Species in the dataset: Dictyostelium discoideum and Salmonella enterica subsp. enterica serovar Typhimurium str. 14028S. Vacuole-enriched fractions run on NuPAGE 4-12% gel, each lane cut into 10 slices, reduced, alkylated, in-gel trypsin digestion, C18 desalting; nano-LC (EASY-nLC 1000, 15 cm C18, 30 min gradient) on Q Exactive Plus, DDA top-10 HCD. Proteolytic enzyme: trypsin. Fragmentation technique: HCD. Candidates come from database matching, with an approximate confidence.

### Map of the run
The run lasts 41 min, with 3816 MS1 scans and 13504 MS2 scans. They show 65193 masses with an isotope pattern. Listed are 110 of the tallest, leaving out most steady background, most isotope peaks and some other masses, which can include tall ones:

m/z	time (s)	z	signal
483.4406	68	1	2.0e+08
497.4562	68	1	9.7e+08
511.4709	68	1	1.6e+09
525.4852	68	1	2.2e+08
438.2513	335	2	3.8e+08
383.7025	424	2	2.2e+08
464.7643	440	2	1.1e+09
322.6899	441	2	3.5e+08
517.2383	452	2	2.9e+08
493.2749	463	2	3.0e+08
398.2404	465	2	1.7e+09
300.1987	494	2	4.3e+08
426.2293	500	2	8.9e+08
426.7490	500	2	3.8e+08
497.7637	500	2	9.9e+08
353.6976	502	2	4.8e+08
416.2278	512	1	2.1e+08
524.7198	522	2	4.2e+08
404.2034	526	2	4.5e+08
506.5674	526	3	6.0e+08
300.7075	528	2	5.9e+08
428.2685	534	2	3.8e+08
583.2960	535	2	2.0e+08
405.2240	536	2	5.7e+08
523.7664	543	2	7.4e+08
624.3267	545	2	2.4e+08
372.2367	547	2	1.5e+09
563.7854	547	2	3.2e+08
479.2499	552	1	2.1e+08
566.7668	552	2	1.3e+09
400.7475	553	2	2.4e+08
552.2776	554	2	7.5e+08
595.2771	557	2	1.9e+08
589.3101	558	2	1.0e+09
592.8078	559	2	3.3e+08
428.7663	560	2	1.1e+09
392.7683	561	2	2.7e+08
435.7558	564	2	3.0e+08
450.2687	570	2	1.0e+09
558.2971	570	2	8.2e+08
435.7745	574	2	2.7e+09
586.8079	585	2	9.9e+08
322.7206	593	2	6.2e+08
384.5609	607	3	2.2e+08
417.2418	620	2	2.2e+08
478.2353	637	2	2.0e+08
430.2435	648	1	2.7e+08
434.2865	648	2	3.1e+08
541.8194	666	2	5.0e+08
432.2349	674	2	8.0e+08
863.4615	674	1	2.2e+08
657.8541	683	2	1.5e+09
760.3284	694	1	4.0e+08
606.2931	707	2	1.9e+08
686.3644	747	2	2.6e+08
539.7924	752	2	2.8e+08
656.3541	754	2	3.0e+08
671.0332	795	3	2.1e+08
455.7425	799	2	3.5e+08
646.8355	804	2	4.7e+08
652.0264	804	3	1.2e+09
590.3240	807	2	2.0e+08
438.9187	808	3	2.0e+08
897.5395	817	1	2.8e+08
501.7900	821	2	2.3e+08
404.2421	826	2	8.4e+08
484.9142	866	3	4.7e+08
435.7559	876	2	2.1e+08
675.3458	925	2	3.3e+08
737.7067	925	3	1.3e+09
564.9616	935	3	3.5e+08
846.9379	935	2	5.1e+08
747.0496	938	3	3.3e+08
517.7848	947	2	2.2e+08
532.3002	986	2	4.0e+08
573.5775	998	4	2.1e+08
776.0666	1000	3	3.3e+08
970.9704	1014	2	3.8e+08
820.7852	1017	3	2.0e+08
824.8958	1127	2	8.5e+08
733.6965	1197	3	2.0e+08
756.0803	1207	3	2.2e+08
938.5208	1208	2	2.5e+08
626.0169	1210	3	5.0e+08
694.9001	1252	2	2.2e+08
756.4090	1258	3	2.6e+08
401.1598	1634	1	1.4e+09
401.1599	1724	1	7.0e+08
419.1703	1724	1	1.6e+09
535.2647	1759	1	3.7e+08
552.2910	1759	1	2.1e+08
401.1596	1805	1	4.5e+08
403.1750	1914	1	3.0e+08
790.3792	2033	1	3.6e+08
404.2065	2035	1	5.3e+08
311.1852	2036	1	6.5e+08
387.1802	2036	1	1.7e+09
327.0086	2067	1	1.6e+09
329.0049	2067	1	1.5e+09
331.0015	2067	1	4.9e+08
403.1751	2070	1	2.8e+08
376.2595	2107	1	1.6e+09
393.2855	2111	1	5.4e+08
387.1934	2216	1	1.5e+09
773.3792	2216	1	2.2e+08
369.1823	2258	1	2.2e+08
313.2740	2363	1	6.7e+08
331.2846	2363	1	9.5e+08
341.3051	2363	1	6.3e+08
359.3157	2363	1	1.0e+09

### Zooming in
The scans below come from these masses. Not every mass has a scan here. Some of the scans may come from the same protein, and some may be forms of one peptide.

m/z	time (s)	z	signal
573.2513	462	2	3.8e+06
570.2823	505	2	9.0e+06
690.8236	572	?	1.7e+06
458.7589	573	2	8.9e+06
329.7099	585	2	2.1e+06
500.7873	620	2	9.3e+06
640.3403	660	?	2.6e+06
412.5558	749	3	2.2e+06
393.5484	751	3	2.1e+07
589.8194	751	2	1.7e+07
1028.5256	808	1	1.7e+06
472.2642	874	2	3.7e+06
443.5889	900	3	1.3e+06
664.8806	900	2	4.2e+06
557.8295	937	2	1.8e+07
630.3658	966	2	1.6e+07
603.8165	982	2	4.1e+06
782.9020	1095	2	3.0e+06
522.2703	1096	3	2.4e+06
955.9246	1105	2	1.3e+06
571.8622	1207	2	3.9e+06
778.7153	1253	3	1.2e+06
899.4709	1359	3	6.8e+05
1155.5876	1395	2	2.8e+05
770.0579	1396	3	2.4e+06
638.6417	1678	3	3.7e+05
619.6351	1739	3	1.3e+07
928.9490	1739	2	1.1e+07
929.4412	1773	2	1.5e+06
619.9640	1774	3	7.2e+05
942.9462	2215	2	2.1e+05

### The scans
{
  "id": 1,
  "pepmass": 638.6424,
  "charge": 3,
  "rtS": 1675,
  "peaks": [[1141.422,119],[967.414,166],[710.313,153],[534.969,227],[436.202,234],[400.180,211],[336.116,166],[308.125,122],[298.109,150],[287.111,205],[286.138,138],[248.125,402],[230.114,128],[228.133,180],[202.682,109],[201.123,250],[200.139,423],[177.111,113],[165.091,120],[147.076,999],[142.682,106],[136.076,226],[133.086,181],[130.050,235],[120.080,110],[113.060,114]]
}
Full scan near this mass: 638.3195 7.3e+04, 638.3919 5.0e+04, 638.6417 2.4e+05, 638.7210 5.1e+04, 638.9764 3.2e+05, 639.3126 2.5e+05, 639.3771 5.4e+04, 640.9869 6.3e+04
What it could be:
#1 NID(cam)YFADAILDAVTSTQ | 30%
#2 (cam)-NIDYFADAILDAVTSTQ | 5%
From: Aspartate aminotransferase, cytoplasmic (aatB, Q54SF7), if the peptide is right
Ion assignments (top candidate):
mz,ion
120.080,F immonium
130.050,y1-NH3
136.076,Y immonium
147.076,y1
200.139,a2
201.123,internal VT
228.133,b2
230.114,y2-H2O
248.125,y2
286.138,internal ID(cam)
308.125,internal D(cam)Y-CO
336.116,internal D(cam)Y
400.180,b3
436.202,y4
710.313,b5
967.414,b8

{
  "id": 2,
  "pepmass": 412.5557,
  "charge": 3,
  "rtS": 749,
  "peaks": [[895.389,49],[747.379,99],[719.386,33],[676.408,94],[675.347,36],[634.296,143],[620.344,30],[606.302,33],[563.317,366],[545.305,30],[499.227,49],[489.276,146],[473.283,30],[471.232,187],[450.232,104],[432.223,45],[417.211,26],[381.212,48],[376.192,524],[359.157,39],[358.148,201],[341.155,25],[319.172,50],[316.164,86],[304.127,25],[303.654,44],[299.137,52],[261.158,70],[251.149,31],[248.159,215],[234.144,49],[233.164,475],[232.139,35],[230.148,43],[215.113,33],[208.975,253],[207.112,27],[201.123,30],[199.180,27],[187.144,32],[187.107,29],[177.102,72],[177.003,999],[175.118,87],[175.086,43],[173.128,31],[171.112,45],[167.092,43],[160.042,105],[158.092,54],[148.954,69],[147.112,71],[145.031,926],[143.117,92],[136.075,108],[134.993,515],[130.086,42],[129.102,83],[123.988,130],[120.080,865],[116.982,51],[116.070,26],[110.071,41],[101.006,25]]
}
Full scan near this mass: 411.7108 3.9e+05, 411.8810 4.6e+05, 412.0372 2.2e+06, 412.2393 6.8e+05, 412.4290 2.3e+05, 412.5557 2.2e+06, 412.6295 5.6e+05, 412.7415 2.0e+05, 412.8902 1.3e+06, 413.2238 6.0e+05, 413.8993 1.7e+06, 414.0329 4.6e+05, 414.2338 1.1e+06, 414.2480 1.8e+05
What it could be:
#1 (cam)-YHIYLLGSGR | 45%
#2 YH(cam)IYLLGSGR | 25%
From: Aspartate aminotransferase, cytoplasmic (aatB, Q54SF7), if the peptide is right
Ion assignments (top candidate):
mz,ion
110.071,H immonium
136.075,Y immonium
158.092,y1-NH3
175.118,y1
215.113,y2-NH3
232.139,y2
319.172,y3
358.148,b2
376.192,y4
471.232,b3
489.276,y5
606.302,a4
634.296,b4
719.386,a5
747.379,b5

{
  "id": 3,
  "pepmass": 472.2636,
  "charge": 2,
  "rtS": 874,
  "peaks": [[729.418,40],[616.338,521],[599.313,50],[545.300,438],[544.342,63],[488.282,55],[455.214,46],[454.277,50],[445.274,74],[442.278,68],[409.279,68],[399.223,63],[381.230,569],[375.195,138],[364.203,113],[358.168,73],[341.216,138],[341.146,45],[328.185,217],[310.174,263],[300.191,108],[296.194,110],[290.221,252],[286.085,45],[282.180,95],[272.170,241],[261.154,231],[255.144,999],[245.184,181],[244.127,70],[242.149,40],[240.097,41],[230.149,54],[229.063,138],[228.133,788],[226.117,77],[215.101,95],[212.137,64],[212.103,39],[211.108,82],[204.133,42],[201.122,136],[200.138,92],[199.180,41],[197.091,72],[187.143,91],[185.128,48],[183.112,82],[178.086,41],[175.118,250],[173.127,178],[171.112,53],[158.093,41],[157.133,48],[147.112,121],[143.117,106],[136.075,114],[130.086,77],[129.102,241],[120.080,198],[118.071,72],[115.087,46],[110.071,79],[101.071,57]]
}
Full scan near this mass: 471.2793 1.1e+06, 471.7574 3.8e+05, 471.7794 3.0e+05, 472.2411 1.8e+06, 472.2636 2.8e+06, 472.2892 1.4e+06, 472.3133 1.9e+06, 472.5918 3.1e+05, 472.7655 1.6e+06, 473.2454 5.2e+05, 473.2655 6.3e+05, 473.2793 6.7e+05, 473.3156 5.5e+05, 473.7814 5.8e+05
What it could be:
#1 (fo)-VSLAGLNNK | 85%
From: Aspartate aminotransferase, cytoplasmic (aatB, Q54SF7)
Ion assignments:
mz,ion
129.102,y1-H2O
130.086,y1-NH3
147.112,y1
197.091,b2-H2O
215.101,b2
242.149,internal LAG
244.127,y2-NH3
261.154,y2
300.191,a3
310.174,b3-H2O
328.185,b3
358.168,y3-NH3
375.195,y3
399.223,b4
488.282,y4
545.300,y5
599.313,y6-NH3
616.338,y6
729.418,y7

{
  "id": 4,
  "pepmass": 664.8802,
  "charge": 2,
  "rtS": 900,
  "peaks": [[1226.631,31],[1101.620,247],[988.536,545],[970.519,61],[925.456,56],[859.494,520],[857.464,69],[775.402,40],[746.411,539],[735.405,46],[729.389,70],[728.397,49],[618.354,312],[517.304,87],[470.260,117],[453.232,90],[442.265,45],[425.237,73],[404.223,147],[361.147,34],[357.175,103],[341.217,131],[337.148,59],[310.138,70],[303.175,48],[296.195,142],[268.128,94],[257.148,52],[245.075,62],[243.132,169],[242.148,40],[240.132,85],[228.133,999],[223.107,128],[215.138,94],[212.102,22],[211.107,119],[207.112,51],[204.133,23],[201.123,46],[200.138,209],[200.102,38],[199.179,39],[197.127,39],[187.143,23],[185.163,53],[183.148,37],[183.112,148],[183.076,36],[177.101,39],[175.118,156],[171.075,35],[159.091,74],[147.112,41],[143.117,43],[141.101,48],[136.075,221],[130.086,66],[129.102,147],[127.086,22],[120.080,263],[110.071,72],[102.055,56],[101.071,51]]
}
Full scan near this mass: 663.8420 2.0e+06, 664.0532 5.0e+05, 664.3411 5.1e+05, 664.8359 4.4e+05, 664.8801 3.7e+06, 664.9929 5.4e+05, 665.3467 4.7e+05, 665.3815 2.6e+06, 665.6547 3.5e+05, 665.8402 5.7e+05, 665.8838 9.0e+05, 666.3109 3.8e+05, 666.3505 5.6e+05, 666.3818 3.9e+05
What it could be:
#1 LNIEIQTLTQR | 99%
From: Abl interactor homolog (abiA, Q55FT9)
Ion assignments:
mz,ion
101.071,Q immonium
102.055,E immonium
175.118,y1
187.143,internal TL-CO
197.127,internal TL-H2O
200.138,a2
211.107,b2-NH3
215.138,internal TL
228.133,b2
242.148,internal IQ
243.132,internal IE
303.175,y2
341.217,b3
357.175,internal NIE
404.223,y3
442.265,a4
453.232,b4-NH3
470.260,b4
517.304,y4
618.354,y5
728.397,y6-H2O
729.389,y6-NH3
746.411,y6
859.494,y7
970.519,y8-H2O
988.536,y8
1101.620,y9

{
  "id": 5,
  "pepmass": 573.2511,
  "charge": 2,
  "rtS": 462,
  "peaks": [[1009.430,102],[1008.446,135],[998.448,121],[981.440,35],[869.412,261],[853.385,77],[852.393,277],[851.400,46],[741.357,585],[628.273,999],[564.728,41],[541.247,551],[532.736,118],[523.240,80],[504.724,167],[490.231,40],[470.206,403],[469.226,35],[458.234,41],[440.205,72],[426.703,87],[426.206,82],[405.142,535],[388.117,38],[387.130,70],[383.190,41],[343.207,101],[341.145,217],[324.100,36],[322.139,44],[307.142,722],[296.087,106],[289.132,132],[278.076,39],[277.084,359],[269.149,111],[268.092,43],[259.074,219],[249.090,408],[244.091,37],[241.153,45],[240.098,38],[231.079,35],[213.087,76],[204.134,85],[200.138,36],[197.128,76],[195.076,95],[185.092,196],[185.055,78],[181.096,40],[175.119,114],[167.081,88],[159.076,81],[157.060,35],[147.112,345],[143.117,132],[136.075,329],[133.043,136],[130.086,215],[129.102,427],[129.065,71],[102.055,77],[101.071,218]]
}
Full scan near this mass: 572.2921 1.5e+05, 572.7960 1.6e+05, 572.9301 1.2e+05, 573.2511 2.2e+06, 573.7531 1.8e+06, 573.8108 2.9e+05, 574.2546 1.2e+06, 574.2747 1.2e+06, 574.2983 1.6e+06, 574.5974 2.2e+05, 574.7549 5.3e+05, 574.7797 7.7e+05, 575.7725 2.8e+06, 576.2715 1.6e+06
What it could be:
#1 M(ox)EQISAYC(cam)K | 99%
From: Abl interactor homolog (abiA, Q55FT9)
Ion assignments:
mz,ion
101.071,Q immonium
102.055,E immonium
129.102,y1-H2O
130.086,y1-NH3
133.043,C(cam) immonium
136.075,Y immonium
147.112,y1
159.076,internal SA
213.087,b2-CH4SO
249.090,a2
259.074,b2-H2O
277.084,b2
289.132,y2-H2O
307.142,y2
322.139,internal SAY
324.100,internal YC(cam)
341.145,b3-CH4SO
387.130,b3-H2O
388.117,b3-NH3
405.142,b3
426.206,y7-H2O++
470.206,y3
541.247,y4
628.273,y5
741.357,y6
851.400,y7-H2O
852.393,y7-NH3
869.412,y7
998.448,y8

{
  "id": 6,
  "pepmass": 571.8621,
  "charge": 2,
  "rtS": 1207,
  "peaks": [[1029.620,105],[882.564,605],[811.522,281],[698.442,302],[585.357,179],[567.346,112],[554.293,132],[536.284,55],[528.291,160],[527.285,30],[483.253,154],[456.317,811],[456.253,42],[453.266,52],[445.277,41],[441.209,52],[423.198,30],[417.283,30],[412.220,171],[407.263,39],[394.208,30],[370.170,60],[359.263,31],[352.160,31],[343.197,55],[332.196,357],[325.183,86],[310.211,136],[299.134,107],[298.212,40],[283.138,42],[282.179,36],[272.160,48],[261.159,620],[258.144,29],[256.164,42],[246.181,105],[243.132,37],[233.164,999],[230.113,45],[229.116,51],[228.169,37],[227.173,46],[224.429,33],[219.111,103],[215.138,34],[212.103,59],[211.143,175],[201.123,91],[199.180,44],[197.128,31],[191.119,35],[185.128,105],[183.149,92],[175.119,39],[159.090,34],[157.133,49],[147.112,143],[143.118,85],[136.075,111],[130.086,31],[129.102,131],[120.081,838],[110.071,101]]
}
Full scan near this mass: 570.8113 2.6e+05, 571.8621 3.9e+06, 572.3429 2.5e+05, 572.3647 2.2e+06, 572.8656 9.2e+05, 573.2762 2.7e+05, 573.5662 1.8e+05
What it could be:
#1 IFALLEPLVK | 99%
From: Uncharacterized protein (DDB_G0288477, Q54IW4)
Ion assignments:
mz,ion
120.081,F immonium
129.102,y1-H2O
130.086,y1-NH3
147.112,y1
157.133,internal AL-CO
183.149,internal PL-CO
185.128,internal AL
191.119,internal FA-CO
199.180,internal LL-CO
211.143,internal PL
215.138,internal LE-CO
219.111,internal FA
227.173,internal LL
228.169,y2-H2O
233.164,a2
243.132,internal LE
246.181,y2
261.159,b2
298.212,internal ALL
310.211,internal PLV
332.196,b3
359.263,y3
417.283,a4
445.277,b4
453.266,internal LLEP
456.317,y4
567.346,y5-H2O
585.357,y5
698.442,y6
811.522,y7
882.564,y8

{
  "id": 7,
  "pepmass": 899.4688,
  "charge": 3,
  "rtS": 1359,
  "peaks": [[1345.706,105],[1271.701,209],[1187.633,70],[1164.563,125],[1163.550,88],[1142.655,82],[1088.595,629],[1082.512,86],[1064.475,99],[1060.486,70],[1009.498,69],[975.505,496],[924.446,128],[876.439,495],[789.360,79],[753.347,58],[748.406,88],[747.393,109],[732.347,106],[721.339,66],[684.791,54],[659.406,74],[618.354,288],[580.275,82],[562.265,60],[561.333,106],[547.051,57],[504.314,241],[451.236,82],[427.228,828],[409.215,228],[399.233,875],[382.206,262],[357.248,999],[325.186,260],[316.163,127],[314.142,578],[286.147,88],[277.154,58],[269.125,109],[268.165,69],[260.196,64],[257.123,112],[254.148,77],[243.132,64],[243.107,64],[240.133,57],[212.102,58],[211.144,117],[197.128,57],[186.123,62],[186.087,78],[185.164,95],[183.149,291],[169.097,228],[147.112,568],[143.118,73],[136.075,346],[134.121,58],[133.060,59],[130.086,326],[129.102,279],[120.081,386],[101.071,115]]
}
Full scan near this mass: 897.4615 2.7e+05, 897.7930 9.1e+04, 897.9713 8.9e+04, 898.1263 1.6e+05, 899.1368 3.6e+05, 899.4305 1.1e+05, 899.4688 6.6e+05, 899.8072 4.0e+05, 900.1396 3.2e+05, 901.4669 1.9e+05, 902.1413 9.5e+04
What it could be:
#1 AGGAGIPAFYTSTGVGTVLVEEGGFPIK selected as M+1 | 99%
From: Probable succinyl-CoA:3-ketoacid coenzyme A transferase, mitochondrial (oxct1, Q54JD9)
Ion assignments:
mz,ion
101.071,a2
120.081,F immonium
129.102,y1-H2O
130.086,y1-NH3
136.075,Y immonium
147.112,y1
169.097,internal PA
183.149,internal IP-CO
186.087,b3
211.144,internal IP
243.107,internal GGAG
257.123,b4
260.196,y2
268.165,internal GIP
286.147,a5
314.142,b5
316.163,internal PAF
357.248,y3
399.233,a6
409.215,b6-H2O
427.228,b6
504.314,y4
561.333,y5
580.275,internal PAFYT
618.354,y6
747.393,y7
876.439,y8
975.505,y9
1088.595,y10
1271.701,y12-NH3
1345.706,y13

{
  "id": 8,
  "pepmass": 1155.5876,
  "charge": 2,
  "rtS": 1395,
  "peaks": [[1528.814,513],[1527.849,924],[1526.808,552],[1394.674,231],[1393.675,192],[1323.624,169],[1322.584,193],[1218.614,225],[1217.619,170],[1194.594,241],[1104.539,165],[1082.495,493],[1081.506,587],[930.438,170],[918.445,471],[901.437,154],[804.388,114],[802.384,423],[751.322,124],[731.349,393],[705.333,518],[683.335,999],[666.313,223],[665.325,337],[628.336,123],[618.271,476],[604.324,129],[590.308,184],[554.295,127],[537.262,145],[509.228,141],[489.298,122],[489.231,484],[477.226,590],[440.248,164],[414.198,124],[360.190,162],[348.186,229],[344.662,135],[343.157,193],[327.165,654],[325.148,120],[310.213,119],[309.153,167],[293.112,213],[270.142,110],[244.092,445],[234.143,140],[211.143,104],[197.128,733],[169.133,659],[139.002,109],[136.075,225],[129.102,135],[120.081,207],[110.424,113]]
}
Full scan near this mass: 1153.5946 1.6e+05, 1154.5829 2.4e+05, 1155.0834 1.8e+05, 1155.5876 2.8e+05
What it could be:
#1 LAPVYEELAQ(deam)LYNVDIENSK selected as M+1 | 50%
#2 LAPVYEELAQLYNVDIENSK selected as M+2 | 40%
From: Thioredoxin domain-containing protein (DDB_G0293378, Q54BW3)
Ion assignments (top candidate):
mz,ion
129.102,y1-H2O
136.075,Y immonium
234.143,y2
348.186,y3
360.190,internal PVY
477.226,y4
489.231,internal PVYE
590.308,y5
618.271,internal PVYEE
705.333,y6
802.384,b7
918.445,y8
1081.506,y9
1194.594,y10
1323.624,y11
1394.674,y12

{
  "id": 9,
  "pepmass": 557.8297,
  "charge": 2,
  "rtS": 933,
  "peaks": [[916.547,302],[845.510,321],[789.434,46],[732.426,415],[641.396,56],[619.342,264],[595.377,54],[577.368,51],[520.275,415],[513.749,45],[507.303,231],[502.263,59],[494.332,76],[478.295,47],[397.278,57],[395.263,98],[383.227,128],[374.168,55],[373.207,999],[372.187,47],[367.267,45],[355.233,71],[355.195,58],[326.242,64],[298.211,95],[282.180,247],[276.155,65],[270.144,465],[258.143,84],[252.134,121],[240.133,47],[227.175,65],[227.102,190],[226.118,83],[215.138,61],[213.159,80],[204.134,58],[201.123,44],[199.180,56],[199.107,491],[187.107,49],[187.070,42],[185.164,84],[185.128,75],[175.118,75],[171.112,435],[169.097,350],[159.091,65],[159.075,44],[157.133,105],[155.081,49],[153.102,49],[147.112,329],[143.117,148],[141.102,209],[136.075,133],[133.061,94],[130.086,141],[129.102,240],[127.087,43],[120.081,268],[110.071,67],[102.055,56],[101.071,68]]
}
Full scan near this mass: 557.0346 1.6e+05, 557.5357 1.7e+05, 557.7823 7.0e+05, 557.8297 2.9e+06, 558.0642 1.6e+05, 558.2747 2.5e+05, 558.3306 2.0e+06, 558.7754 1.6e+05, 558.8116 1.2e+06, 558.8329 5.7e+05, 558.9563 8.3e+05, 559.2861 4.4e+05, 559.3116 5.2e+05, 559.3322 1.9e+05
What it could be:
#1 TPALLVFPEK | 99%
From: Thioredoxin domain-containing protein (DDB_G0293378, Q54BW3)
Ion assignments:
mz,ion
102.055,E immonium
120.081,F immonium
129.102,y1-H2O
130.086,y1-NH3
141.102,internal PA-CO
147.112,y1
157.133,internal AL-CO
169.097,internal PA
171.112,a2
185.128,internal AL
185.164,internal LV-CO
199.107,b2
199.180,internal LL-CO
213.159,internal LV
227.102,internal PE
227.175,internal LL
252.134,b3-H2O
258.143,y2-H2O
270.144,b3
276.155,y2
282.180,internal PAL
298.211,internal ALL
326.242,internal LLV
355.195,y3-H2O
355.233,a4
373.207,y3
374.168,internal FPE
383.227,b4
395.263,internal PALL
397.278,internal ALLV
494.332,internal PALLV
502.263,y4-H2O
507.303,y9++
520.275,y4
577.368,b6-H2O
595.377,b6
619.342,y5
641.396,internal PALLVF
732.426,y6
845.510,y7
916.547,y8

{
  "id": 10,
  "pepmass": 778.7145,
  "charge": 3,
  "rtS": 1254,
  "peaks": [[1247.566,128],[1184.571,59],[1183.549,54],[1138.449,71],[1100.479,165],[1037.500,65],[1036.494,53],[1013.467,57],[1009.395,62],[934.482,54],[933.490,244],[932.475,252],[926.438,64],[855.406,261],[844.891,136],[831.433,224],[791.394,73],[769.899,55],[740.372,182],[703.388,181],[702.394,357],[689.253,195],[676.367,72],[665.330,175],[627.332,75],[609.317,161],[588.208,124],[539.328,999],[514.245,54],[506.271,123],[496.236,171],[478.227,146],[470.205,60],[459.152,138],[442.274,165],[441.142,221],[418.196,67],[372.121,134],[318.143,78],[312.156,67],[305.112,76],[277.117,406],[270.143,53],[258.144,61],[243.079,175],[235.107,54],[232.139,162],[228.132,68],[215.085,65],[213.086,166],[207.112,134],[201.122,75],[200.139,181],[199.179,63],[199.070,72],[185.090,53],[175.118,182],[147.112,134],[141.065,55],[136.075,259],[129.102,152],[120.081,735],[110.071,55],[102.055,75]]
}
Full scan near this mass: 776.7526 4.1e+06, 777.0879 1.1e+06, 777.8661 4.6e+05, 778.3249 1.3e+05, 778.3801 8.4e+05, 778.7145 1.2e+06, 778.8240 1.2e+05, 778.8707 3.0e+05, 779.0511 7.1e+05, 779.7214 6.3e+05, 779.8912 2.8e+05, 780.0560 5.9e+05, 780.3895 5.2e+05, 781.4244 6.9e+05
What it could be:
#1 ETVTTIPGSSIFSSADSFAM(ox)IR selected as M+1 | 90%
From: Probable succinyl-CoA:3-ketoacid coenzyme A transferase, mitochondrial (oxct1, Q54JD9)
Ion assignments:
mz,ion
102.055,a1
120.081,F immonium
175.118,y1
213.086,b2-H2O
312.156,b3-H2O
442.274,y4-CH4SO
506.271,y4
514.245,b5-H2O
627.332,b6-H2O
740.372,y6
844.891,y16++
855.406,y7
926.438,y8
1013.467,y9
1036.494,y10-CH4SO
1037.500,y10-CH4SO iso1
1247.566,y11

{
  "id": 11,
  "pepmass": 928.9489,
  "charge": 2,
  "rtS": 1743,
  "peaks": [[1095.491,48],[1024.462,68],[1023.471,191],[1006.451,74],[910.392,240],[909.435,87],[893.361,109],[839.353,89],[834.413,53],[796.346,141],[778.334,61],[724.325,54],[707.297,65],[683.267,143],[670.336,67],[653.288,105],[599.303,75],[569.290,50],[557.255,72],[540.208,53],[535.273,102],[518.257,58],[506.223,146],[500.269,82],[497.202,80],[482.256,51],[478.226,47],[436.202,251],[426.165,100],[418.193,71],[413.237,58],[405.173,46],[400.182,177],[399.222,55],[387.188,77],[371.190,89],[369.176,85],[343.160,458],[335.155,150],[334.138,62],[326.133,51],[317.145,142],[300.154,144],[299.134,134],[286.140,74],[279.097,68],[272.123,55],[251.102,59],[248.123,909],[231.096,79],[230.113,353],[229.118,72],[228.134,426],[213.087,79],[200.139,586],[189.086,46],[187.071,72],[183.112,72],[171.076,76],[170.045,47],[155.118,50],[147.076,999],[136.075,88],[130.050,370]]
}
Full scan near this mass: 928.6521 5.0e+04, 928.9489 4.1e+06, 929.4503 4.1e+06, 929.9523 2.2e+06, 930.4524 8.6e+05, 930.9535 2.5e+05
What it could be:
#1 NIDYFADAILDAVTSTQ | 99%
From: Aspartate aminotransferase, cytoplasmic (aatB, Q54SF7)
Ion assignments:
mz,ion
130.050,y1-NH3
136.075,Y immonium
147.076,y1
171.076,internal TS-H2O
187.071,internal AD
189.086,internal TS
200.139,a2
228.134,b2
229.118,internal ID
230.113,y2-H2O
231.096,y2-NH3
248.123,y2
251.102,internal DY-CO
279.097,internal DY
286.140,internal DAV
300.154,internal DAI
317.145,y3-H2O
326.133,b3-NH3
334.138,internal FAD
335.155,y3
343.160,b3
371.190,internal ADAI
387.188,internal DAVT
399.222,internal LDAV
405.173,internal FADA
413.237,internal DAIL
418.193,y4-H2O
426.165,internal DYF
436.202,y4
478.226,a4
497.202,internal DYFA
506.223,b4
535.273,y5
653.288,b5
707.297,b6-NH3
724.325,b6
834.413,y8
839.353,b7
893.361,b8-NH3
910.392,b8
1006.451,b9-NH3
1023.471,b9

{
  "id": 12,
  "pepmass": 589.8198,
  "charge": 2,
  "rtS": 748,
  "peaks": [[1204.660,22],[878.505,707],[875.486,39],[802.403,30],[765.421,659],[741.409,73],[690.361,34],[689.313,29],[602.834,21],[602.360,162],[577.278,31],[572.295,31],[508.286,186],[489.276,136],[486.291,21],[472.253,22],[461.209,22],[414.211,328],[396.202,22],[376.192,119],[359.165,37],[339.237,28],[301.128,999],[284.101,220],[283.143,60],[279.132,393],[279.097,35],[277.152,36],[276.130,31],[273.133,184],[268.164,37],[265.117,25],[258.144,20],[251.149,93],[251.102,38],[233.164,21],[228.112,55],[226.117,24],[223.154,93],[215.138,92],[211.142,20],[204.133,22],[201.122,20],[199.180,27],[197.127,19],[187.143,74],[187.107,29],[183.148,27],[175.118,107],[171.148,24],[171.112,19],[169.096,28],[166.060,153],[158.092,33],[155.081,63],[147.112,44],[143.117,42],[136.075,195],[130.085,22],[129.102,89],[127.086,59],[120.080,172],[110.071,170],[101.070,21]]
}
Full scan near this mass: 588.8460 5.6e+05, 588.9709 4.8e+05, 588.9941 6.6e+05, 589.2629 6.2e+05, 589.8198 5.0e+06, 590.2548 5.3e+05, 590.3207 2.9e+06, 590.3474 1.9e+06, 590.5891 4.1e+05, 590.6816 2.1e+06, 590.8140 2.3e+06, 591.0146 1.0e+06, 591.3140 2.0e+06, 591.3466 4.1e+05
What it could be:
#1 YHIYLLGSGR | 99%
From: Aspartate aminotransferase, cytoplasmic (aatB, Q54SF7)
Ion assignments:
mz,ion
110.071,H immonium
136.075,Y immonium
143.117,internal LG-CO
158.092,y1-NH3
171.112,internal LG
175.118,y1
223.154,internal HI-CO
251.149,internal HI
258.144,internal LGS
273.133,a2
277.152,internal IY
301.128,b2
359.165,y4-NH3
376.192,y4
396.202,b3-H2O
414.211,b3
472.253,y5-NH3
489.276,y5
508.286,y9++
577.278,b4
602.360,y6
690.361,b5
765.421,y7
878.505,y8

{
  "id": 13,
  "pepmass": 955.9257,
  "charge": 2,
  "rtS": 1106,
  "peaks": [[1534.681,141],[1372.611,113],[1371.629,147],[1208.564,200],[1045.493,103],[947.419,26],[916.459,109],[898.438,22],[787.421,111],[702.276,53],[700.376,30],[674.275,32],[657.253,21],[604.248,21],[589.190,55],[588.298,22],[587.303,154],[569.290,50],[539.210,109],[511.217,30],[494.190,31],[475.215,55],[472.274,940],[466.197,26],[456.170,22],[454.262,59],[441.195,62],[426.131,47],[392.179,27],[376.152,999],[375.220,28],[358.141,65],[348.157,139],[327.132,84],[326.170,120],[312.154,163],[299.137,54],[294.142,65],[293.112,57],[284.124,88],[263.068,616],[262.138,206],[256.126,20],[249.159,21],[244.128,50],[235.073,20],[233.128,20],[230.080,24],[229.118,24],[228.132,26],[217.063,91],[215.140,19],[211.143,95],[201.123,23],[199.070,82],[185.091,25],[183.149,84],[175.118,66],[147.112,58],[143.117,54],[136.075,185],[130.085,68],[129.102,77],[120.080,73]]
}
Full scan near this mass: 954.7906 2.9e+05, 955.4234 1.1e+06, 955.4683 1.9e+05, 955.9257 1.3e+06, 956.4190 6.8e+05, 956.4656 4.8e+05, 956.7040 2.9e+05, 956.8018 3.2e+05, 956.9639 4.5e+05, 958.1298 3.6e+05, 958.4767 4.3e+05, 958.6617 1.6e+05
What it could be:
#1 M(ox)DIYYYEESIDPLDK selected as M+1 | 99%
From: Thioredoxin domain-containing protein (DDB_G0293378, Q54BW3)
Ion assignments:
mz,ion
129.102,y1-H2O
130.085,y1-NH3
136.075,Y immonium
147.112,y1
183.149,internal PL-CO
199.070,b2-CH4SO
201.123,internal SI
211.143,internal PL
229.118,internal DI
235.073,a2
244.128,y2-H2O
262.138,y2
263.068,b2
293.112,internal YE
299.137,internal YY-CO
312.154,b3-CH4SO
326.170,internal IDP
327.132,internal YY
348.157,a3
358.141,b3-H2O
375.220,y3
376.152,b3
392.179,internal DIY
441.195,internal DPLD
454.262,y4-H2O
456.170,internal YYE
472.274,y4
475.215,b4-CH4SO
511.217,a4
539.210,b4
569.290,y5-H2O
587.303,y5
700.376,y6
702.276,b5
787.421,y7
898.438,y8-H2O
916.459,y8
1045.493,y9
1208.564,y10
1371.629,y11
1534.681,y12

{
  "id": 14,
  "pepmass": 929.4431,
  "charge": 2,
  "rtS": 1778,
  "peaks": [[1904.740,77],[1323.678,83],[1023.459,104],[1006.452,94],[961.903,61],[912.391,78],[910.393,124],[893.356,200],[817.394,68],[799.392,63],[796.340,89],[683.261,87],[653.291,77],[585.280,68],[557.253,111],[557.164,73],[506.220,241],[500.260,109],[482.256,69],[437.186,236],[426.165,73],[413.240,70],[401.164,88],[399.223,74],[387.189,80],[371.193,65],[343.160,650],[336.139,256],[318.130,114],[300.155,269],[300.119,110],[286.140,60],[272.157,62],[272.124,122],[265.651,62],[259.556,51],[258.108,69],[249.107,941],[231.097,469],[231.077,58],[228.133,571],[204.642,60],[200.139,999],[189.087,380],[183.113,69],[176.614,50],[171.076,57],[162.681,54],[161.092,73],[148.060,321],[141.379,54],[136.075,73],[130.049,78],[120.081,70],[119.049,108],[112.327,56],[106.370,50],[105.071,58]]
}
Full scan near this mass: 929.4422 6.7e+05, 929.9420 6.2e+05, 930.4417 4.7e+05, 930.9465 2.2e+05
Against scan 11, this peptide measures about 0.99 Da heavier. Shared peaks include that scan's b2, b3, b4, b5 and b8. Moved by the same mass: scan 11's y1 to 148.060, y2 to 249.107, y3 to 336.139, y4 to 437.186.
What it could be:
#1 NIDYFADAILDAVTSTQ(deam) | 99%
From: Aspartate aminotransferase, cytoplasmic (aatB, Q54SF7)
Ion assignments:
mz,ion
120.081,F immonium
130.049,y1-H2O
136.075,Y immonium
148.060,y1
161.092,internal TS-CO
171.076,internal TS-H2O
189.087,internal TS
200.139,a2
228.133,b2
231.097,y2-H2O
249.107,y2
258.108,internal ADA
286.140,internal DAV
300.155,internal DAI
318.130,y3-H2O
336.139,y3
343.160,b3
371.193,internal ADAI
387.189,internal DAVT
399.223,internal LDAV
413.240,internal DAIL
426.165,internal DYF
437.186,y4
506.220,b4
653.291,b5
817.394,y8-H2O
893.356,b8-NH3
910.393,b8
1006.452,b9-NH3

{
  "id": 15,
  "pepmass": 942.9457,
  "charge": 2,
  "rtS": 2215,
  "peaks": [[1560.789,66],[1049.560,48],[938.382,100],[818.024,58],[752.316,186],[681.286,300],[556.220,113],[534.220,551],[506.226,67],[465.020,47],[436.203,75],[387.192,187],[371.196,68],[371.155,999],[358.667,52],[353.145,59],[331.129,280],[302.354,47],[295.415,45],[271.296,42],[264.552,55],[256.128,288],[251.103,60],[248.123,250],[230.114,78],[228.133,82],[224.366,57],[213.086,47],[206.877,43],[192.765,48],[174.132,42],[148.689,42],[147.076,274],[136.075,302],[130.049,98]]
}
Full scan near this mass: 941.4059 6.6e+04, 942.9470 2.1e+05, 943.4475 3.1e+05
Against scan 11, this peptide measures about 27.99 Da heavier. Recurring here: scan 11's y1, y2 and y4. Shifted by that mass: that scan's b2 to 256.128, b3 to 371.155, b4 to 534.220, b5 to 681.286, b6 to 752.316.
What it could be:
#1 (fo)-NIDYFADAILDAVTSTQ | 90%
From: Aspartate aminotransferase, cytoplasmic (aatB, Q54SF7)
Ion assignments:
mz,ion
130.049,y1-NH3
136.075,Y immonium
147.076,y1
228.133,a2
230.114,y2-H2O
248.123,y2
256.128,b2
353.145,b3-H2O
371.155,b3
436.203,y4
506.226,a4
534.220,b4
681.286,b5
752.316,b6
938.382,b8

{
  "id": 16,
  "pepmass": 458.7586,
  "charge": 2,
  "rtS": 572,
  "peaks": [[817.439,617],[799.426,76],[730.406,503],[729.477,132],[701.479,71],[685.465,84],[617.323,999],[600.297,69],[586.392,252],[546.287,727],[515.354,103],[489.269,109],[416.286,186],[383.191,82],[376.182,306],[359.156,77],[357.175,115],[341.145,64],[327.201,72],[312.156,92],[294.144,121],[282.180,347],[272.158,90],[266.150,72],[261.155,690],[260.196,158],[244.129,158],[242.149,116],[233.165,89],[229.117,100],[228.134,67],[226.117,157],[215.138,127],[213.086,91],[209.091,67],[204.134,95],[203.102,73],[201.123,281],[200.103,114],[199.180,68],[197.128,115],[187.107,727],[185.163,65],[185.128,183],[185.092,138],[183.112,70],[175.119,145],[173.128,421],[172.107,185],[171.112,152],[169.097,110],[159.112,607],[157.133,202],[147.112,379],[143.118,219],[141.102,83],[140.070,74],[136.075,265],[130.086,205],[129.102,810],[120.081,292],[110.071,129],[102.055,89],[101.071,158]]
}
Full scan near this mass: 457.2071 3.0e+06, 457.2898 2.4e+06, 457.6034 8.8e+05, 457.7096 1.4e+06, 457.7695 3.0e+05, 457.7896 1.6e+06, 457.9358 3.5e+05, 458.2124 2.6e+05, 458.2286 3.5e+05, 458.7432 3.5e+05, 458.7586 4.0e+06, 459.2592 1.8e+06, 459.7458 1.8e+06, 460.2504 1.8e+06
What it could be:
#1 VSLAGLN(deam)NK | 95%
From: Aspartate aminotransferase, cytoplasmic (aatB, Q54SF7)
Ion assignments:
mz,ion
129.102,y1-H2O
130.086,y1-NH3
143.118,internal GL-CO
147.112,y1
157.133,internal LA-CO
159.112,a2
169.097,b2-H2O
171.112,internal GL
173.128,internal SL-CO
183.112,internal SL-H2O
185.128,internal LA
187.107,b2
201.123,internal SL
229.117,internal LN(deam)
242.149,internal LAG
244.129,y2-NH3
261.155,y2
272.158,internal SLA
282.180,b3-H2O
357.175,internal AGLN(deam)
359.156,y3-NH3
376.182,y3
489.269,y4
546.287,y5
600.297,y6-NH3
617.323,y6
730.406,y7
799.426,y8-H2O
817.439,y8

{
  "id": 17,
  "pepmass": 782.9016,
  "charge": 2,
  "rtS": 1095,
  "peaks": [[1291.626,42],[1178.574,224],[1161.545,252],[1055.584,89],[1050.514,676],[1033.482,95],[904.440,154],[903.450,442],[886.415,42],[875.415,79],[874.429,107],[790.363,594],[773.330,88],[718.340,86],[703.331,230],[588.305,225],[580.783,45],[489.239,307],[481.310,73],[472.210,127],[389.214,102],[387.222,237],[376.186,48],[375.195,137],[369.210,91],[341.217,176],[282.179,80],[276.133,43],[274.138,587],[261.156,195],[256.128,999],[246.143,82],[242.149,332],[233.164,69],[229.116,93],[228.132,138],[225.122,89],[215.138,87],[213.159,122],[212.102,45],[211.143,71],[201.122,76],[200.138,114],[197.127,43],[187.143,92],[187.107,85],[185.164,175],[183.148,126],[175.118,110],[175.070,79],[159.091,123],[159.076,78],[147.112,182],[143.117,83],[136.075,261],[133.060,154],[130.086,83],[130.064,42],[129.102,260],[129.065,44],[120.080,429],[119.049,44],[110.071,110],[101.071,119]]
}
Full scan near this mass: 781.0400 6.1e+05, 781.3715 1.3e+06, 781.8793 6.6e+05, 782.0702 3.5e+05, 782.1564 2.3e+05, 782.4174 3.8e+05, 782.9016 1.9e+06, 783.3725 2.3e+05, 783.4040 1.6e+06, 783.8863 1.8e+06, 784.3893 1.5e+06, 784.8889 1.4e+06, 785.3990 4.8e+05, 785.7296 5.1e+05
What it could be:
#1 SSVLQFLSDVNNNK | 99%
From: Thioredoxin domain-containing protein (DDB_G0293378, Q54BW3)
Ion assignments:
mz,ion
101.071,Q immonium
120.080,F immonium
129.102,y1-H2O
130.086,y1-NH3
147.112,y1
175.070,b2
185.164,internal VL-CO
187.107,internal SV
201.122,internal LS
213.159,internal VL
242.149,internal LQ
246.143,a3
256.128,b3-H2O
261.156,y2
274.138,b3
276.133,internal QF
341.217,internal VLQ
369.210,b4-H2O
375.195,y3
387.222,b4
389.214,internal LQF
472.210,y4-NH3
489.239,y4
580.783,y10-H2O++
588.305,y5
703.331,y6
773.330,y7-NH3
790.363,y7
886.415,y8-NH3
903.450,y8
1033.482,y9-NH3
1050.514,y9
1161.545,y10-NH3
1178.574,y10

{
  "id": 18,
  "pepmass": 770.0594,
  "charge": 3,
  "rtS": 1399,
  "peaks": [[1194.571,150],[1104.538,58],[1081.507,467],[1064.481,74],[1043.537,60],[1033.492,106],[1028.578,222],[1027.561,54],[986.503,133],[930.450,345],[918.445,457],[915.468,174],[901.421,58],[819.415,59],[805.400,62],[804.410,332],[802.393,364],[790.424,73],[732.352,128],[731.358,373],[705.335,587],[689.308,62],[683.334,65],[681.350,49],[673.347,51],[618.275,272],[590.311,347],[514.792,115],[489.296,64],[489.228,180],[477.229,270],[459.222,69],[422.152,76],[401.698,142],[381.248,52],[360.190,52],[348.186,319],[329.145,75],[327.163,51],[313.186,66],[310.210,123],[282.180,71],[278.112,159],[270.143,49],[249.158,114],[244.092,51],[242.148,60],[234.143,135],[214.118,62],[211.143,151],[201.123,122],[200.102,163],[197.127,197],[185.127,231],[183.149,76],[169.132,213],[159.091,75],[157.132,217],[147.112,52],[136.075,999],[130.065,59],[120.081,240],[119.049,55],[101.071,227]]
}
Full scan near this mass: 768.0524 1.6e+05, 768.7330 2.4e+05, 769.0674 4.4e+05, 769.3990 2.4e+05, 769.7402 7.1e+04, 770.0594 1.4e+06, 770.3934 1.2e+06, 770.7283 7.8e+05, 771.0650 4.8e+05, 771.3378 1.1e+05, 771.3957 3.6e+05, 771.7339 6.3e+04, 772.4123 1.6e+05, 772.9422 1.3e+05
What it could be:
#1 LAPVYEELAQLYNVDIENSK | 99%
From: Thioredoxin domain-containing protein (DDB_G0293378, Q54BW3)
Ion assignments:
mz,ion
101.071,Q immonium
136.075,Y immonium
147.112,y1
157.132,a2
169.132,internal PV-CO
185.127,b2
197.127,internal PV
200.102,internal AQ
214.118,internal NV
234.143,y2
242.148,internal QL
244.092,internal EN
278.112,internal YN
282.180,b3
313.186,internal LAQ
329.145,internal NVD
348.186,y3
360.190,internal PVY
381.248,b4
422.152,internal YEE
459.222,y4-H2O
477.229,y4
489.228,internal PVYE
590.311,y5
618.275,internal PVYEE
673.347,b6
705.335,y6
731.358,internal PVYEEL
802.393,b7
804.410,y7
901.421,y8-NH3
915.468,b8
918.445,y8
986.503,b9
1064.481,y9-NH3
1081.507,y9

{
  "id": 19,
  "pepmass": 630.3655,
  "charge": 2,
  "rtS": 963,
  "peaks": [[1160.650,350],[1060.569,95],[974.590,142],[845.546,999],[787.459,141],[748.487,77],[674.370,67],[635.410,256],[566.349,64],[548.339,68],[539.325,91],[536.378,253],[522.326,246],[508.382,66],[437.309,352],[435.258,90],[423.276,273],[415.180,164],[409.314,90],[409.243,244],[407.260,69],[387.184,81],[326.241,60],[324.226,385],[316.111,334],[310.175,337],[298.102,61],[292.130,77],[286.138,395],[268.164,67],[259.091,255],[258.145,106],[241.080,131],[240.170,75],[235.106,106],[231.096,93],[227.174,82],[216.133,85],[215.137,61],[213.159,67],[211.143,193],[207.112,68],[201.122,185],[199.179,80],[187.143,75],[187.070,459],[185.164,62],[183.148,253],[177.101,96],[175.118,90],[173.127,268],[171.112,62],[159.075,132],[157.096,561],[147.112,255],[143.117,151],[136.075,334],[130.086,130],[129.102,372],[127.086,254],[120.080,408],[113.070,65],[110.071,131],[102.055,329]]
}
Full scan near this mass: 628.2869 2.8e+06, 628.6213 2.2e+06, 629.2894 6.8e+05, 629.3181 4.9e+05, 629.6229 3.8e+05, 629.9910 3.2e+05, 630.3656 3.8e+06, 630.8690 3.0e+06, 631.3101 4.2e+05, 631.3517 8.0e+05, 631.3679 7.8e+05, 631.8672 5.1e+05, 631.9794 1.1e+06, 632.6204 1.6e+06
What it could be:
#1 VGEEPILLVYK | 99%
From: Thioredoxin domain-containing protein (DDB_G0293378, Q54BW3)
Ion assignments:
mz,ion
102.055,E immonium
129.102,a2
130.086,y1-NH3
136.075,Y immonium
147.112,y1
157.096,b2
159.075,internal GE-CO
183.148,internal PI-CO
185.164,internal LV-CO
187.070,internal GE
199.179,internal IL-CO
211.143,internal PI
213.159,internal LV
227.174,internal IL
231.096,internal EE-CO
241.080,internal EE-H2O
258.145,a3
259.091,internal EE
286.138,b3
298.102,internal GEE-H2O
310.175,y2
316.111,internal GEE
324.226,internal PIL
326.241,internal LLV
387.184,a4
409.243,y3
415.180,b4
423.276,y7++
437.309,internal PILL
522.326,y4
536.378,internal PILLV
635.410,y5
748.487,y6
845.546,y7
974.590,y8
1160.650,y10

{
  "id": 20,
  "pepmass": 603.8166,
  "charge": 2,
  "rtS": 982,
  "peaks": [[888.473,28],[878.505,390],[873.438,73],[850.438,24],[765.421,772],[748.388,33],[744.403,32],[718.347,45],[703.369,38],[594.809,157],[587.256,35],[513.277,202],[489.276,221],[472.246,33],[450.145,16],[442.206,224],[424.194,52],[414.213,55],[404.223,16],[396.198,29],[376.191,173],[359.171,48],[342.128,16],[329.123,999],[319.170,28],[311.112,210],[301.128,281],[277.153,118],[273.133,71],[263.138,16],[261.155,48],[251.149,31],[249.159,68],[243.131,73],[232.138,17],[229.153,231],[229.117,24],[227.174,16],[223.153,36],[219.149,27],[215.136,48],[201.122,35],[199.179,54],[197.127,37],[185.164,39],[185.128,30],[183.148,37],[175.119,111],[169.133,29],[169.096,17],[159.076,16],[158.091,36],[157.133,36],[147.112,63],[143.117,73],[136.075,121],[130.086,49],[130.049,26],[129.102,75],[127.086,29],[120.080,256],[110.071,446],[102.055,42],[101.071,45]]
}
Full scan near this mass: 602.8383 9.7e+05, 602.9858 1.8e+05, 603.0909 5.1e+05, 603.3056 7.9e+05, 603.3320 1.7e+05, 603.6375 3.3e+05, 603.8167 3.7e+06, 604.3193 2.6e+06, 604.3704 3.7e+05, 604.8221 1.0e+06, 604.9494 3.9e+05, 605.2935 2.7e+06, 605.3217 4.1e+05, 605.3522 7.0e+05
Compared with scan 12, this peptide measures about 27.99 Da heavier. Recurring here: scan 12's y1, y4, y5, y7 and y8. Shifted by that mass: scan 12's b2 to 329.123, b3 to 442.206, b5 to 718.347.
What it could be:
#1 (fo)-YHIYLLGSGR | 85%
From: Aspartate aminotransferase, cytoplasmic (aatB, Q54SF7)
Ion assignments:
mz,ion
110.071,H immonium
136.075,Y immonium
158.091,y1-NH3
175.119,y1
199.179,internal LL-CO
223.153,internal HI-CO
227.174,internal LL
232.138,y2
249.159,internal IY-CO
251.149,internal HI
277.153,internal IY
301.128,a2
311.112,b2-H2O
319.170,y3
329.123,b2
359.171,y4-NH3
376.191,y4
414.213,a3
424.194,b3-H2O
442.206,b3
472.246,y5-NH3
489.276,y5
587.256,b4-H2O
594.809,precursor-H2O++
718.347,b5
748.388,y7-NH3
765.421,y7
878.505,y8

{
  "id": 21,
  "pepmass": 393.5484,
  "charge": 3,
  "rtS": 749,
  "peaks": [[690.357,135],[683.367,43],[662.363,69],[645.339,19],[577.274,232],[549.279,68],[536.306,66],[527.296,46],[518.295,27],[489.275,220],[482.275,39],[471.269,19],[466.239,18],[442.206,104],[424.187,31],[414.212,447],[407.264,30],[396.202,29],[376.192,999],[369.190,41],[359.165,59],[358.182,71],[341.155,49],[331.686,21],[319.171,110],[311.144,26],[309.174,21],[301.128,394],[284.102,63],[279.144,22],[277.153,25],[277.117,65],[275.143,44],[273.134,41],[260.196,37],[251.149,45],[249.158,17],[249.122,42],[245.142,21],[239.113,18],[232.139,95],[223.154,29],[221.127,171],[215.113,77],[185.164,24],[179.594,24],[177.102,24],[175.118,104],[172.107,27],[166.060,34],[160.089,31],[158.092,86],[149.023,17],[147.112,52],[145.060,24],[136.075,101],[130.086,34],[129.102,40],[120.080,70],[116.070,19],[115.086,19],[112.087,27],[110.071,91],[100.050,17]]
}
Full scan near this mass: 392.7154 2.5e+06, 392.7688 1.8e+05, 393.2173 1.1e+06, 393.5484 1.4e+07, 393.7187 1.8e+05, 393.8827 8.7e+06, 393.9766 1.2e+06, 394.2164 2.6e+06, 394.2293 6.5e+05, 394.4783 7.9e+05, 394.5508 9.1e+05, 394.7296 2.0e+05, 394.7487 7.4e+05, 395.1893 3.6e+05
The same neutral mass as scan 12, in a different charge state and at about the same time. Recurring here: scan 12's b2, b3, b4, b5, y1, y4 and y5.
What it could be:
#1 YHIYLLGSGR | 99%
From: Aspartate aminotransferase, cytoplasmic (aatB, Q54SF7)
Ion assignments:
mz,ion
110.071,H immonium
112.087,R-NH3 immonium
136.075,Y immonium
145.060,internal GS
158.092,y1-NH3
160.089,y3++
175.118,y1
179.594,y4-H2O++
215.113,y2-NH3
223.154,internal HI-CO
232.139,y2
245.142,y5++
249.158,internal IY-CO
251.149,internal HI
273.134,a2
277.153,internal IY
301.128,b2
319.171,y3
358.182,y4-H2O
359.165,y4-NH3
376.192,y4
396.202,b3-H2O
414.212,b3
471.269,y5-H2O
489.275,y5
527.296,internal HIYL
549.279,a4
577.274,b4
662.363,a5
690.357,b5

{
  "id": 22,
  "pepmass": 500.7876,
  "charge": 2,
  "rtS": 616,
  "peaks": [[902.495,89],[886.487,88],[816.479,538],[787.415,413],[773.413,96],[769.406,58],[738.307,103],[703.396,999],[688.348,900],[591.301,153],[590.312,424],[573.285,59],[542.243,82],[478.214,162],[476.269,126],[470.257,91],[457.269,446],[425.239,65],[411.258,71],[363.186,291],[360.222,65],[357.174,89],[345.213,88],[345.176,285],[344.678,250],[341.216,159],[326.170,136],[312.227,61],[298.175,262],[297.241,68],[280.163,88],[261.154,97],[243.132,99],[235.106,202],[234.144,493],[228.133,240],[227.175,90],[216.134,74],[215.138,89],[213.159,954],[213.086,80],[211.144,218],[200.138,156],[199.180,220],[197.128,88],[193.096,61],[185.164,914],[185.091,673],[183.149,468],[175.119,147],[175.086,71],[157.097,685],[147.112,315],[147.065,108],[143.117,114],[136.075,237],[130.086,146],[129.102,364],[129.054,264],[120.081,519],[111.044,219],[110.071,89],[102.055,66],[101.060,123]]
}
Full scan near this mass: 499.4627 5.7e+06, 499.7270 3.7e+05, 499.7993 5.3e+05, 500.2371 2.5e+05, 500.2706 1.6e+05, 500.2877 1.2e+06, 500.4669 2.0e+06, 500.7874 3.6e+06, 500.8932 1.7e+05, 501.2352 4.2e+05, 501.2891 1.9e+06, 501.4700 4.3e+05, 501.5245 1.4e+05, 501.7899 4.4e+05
What it could be:
#1 SPILNIESK | 99%
From: Thioredoxin domain-containing protein (DDB_G0293378, Q54BW3)
Ion assignments:
mz,ion
102.055,E immonium
129.102,y1-H2O
130.086,y1-NH3
147.112,y1
157.097,a2
185.091,b2
216.134,y2-H2O
234.144,y2
280.163,b3-H2O
298.175,b3
341.216,internal ILN
345.176,y3-H2O
357.174,internal NIE
363.186,y3
411.258,b4
457.269,y8++
470.257,internal LNIE
476.269,y4
573.285,y5-NH3
590.312,y5
703.396,y6
816.479,y7

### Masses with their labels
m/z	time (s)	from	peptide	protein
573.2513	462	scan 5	M(ox)EQISAYC(cam)K	abiA
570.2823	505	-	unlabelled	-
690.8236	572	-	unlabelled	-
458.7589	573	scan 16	VSLAGLN(deam)NK	aatB
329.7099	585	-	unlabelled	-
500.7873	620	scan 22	SPILNIESK	Thioredoxin domain-containing protein (Q54BW3)
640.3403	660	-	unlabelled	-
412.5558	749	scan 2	(cam)-YHIYLLGSGR (only a guess)	aatB, if the peptide is right
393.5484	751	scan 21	YHIYLLGSGR	aatB
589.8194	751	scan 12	YHIYLLGSGR	aatB
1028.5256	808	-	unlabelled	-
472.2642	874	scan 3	(fo)-VSLAGLNNK	aatB
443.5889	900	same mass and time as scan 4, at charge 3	LNIEIQTLTQR	abiA
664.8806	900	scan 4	LNIEIQTLTQR	abiA
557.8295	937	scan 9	TPALLVFPEK	Thioredoxin domain-containing protein (Q54BW3)
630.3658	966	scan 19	VGEEPILLVYK	Thioredoxin domain-containing protein (Q54BW3)
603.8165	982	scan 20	(fo)-YHIYLLGSGR	aatB
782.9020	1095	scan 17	SSVLQFLSDVNNNK	Thioredoxin domain-containing protein (Q54BW3)
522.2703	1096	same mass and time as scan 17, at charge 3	SSVLQFLSDVNNNK	Thioredoxin domain-containing protein (Q54BW3)
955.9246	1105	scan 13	M(ox)DIYYYEESIDPLDK selected as M+1	Thioredoxin domain-containing protein (Q54BW3)
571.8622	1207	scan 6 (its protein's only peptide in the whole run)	IFALLEPLVK	Uncharacterized protein (Q54IW4) (rests on one peptide)
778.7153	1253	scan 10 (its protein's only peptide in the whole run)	ETVTTIPGSSIFSSADSFAM(ox)IR selected as M+1	oxct1 (rests on one peptide)
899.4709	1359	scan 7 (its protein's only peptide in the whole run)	AGGAGIPAFYTSTGVGTVLVEEGGFPIK selected as M+1	oxct1 (rests on one peptide)
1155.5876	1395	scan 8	LAPVYEELAQ(deam)LYNVDIENSK selected as M+1 (uncertain)	Thioredoxin domain-containing protein (Q54BW3)
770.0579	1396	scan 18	LAPVYEELAQLYNVDIENSK	Thioredoxin domain-containing protein (Q54BW3)
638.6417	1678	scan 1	NID(cam)YFADAILDAVTSTQ (only a guess)	aatB, if the peptide is right
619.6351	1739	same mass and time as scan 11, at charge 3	NIDYFADAILDAVTSTQ	aatB
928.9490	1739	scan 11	NIDYFADAILDAVTSTQ	aatB
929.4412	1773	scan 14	NIDYFADAILDAVTSTQ(deam)	aatB
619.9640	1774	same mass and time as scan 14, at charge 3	NIDYFADAILDAVTSTQ(deam)	aatB
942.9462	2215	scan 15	(fo)-NIDYFADAILDAVTSTQ	aatB

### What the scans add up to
- Scans 3, 11, 12, 14, 15, 16, 20 and 21: 3 peptides of Aspartate aminotransferase, cytoplasmic (aatB, Q54SF7). These scans cover residues 403-438 of its 438 residues. Scans 1 and 2 may belong here too.
- Scans 4 and 5: 2 peptides of Abl interactor homolog (abiA, Q55FT9). These scans cover residues 29-37 and 88-98 of its 332 residues.
- Scans 7 and 10: 2 peptides of Probable succinyl-CoA:3-ketoacid coenzyme A transferase, mitochondrial (oxct1, Q54JD9). These scans cover residues 133-160 and 360-381 of its 509 residues.
- Scans 8, 9, 13, 17, 18, 19 and 22: 6 peptides of Thioredoxin domain-containing protein (DDB_G0293378, Q54BW3). These scans cover residues 57-76, 132-140, 216-226 and 328-366 of its 417 residues.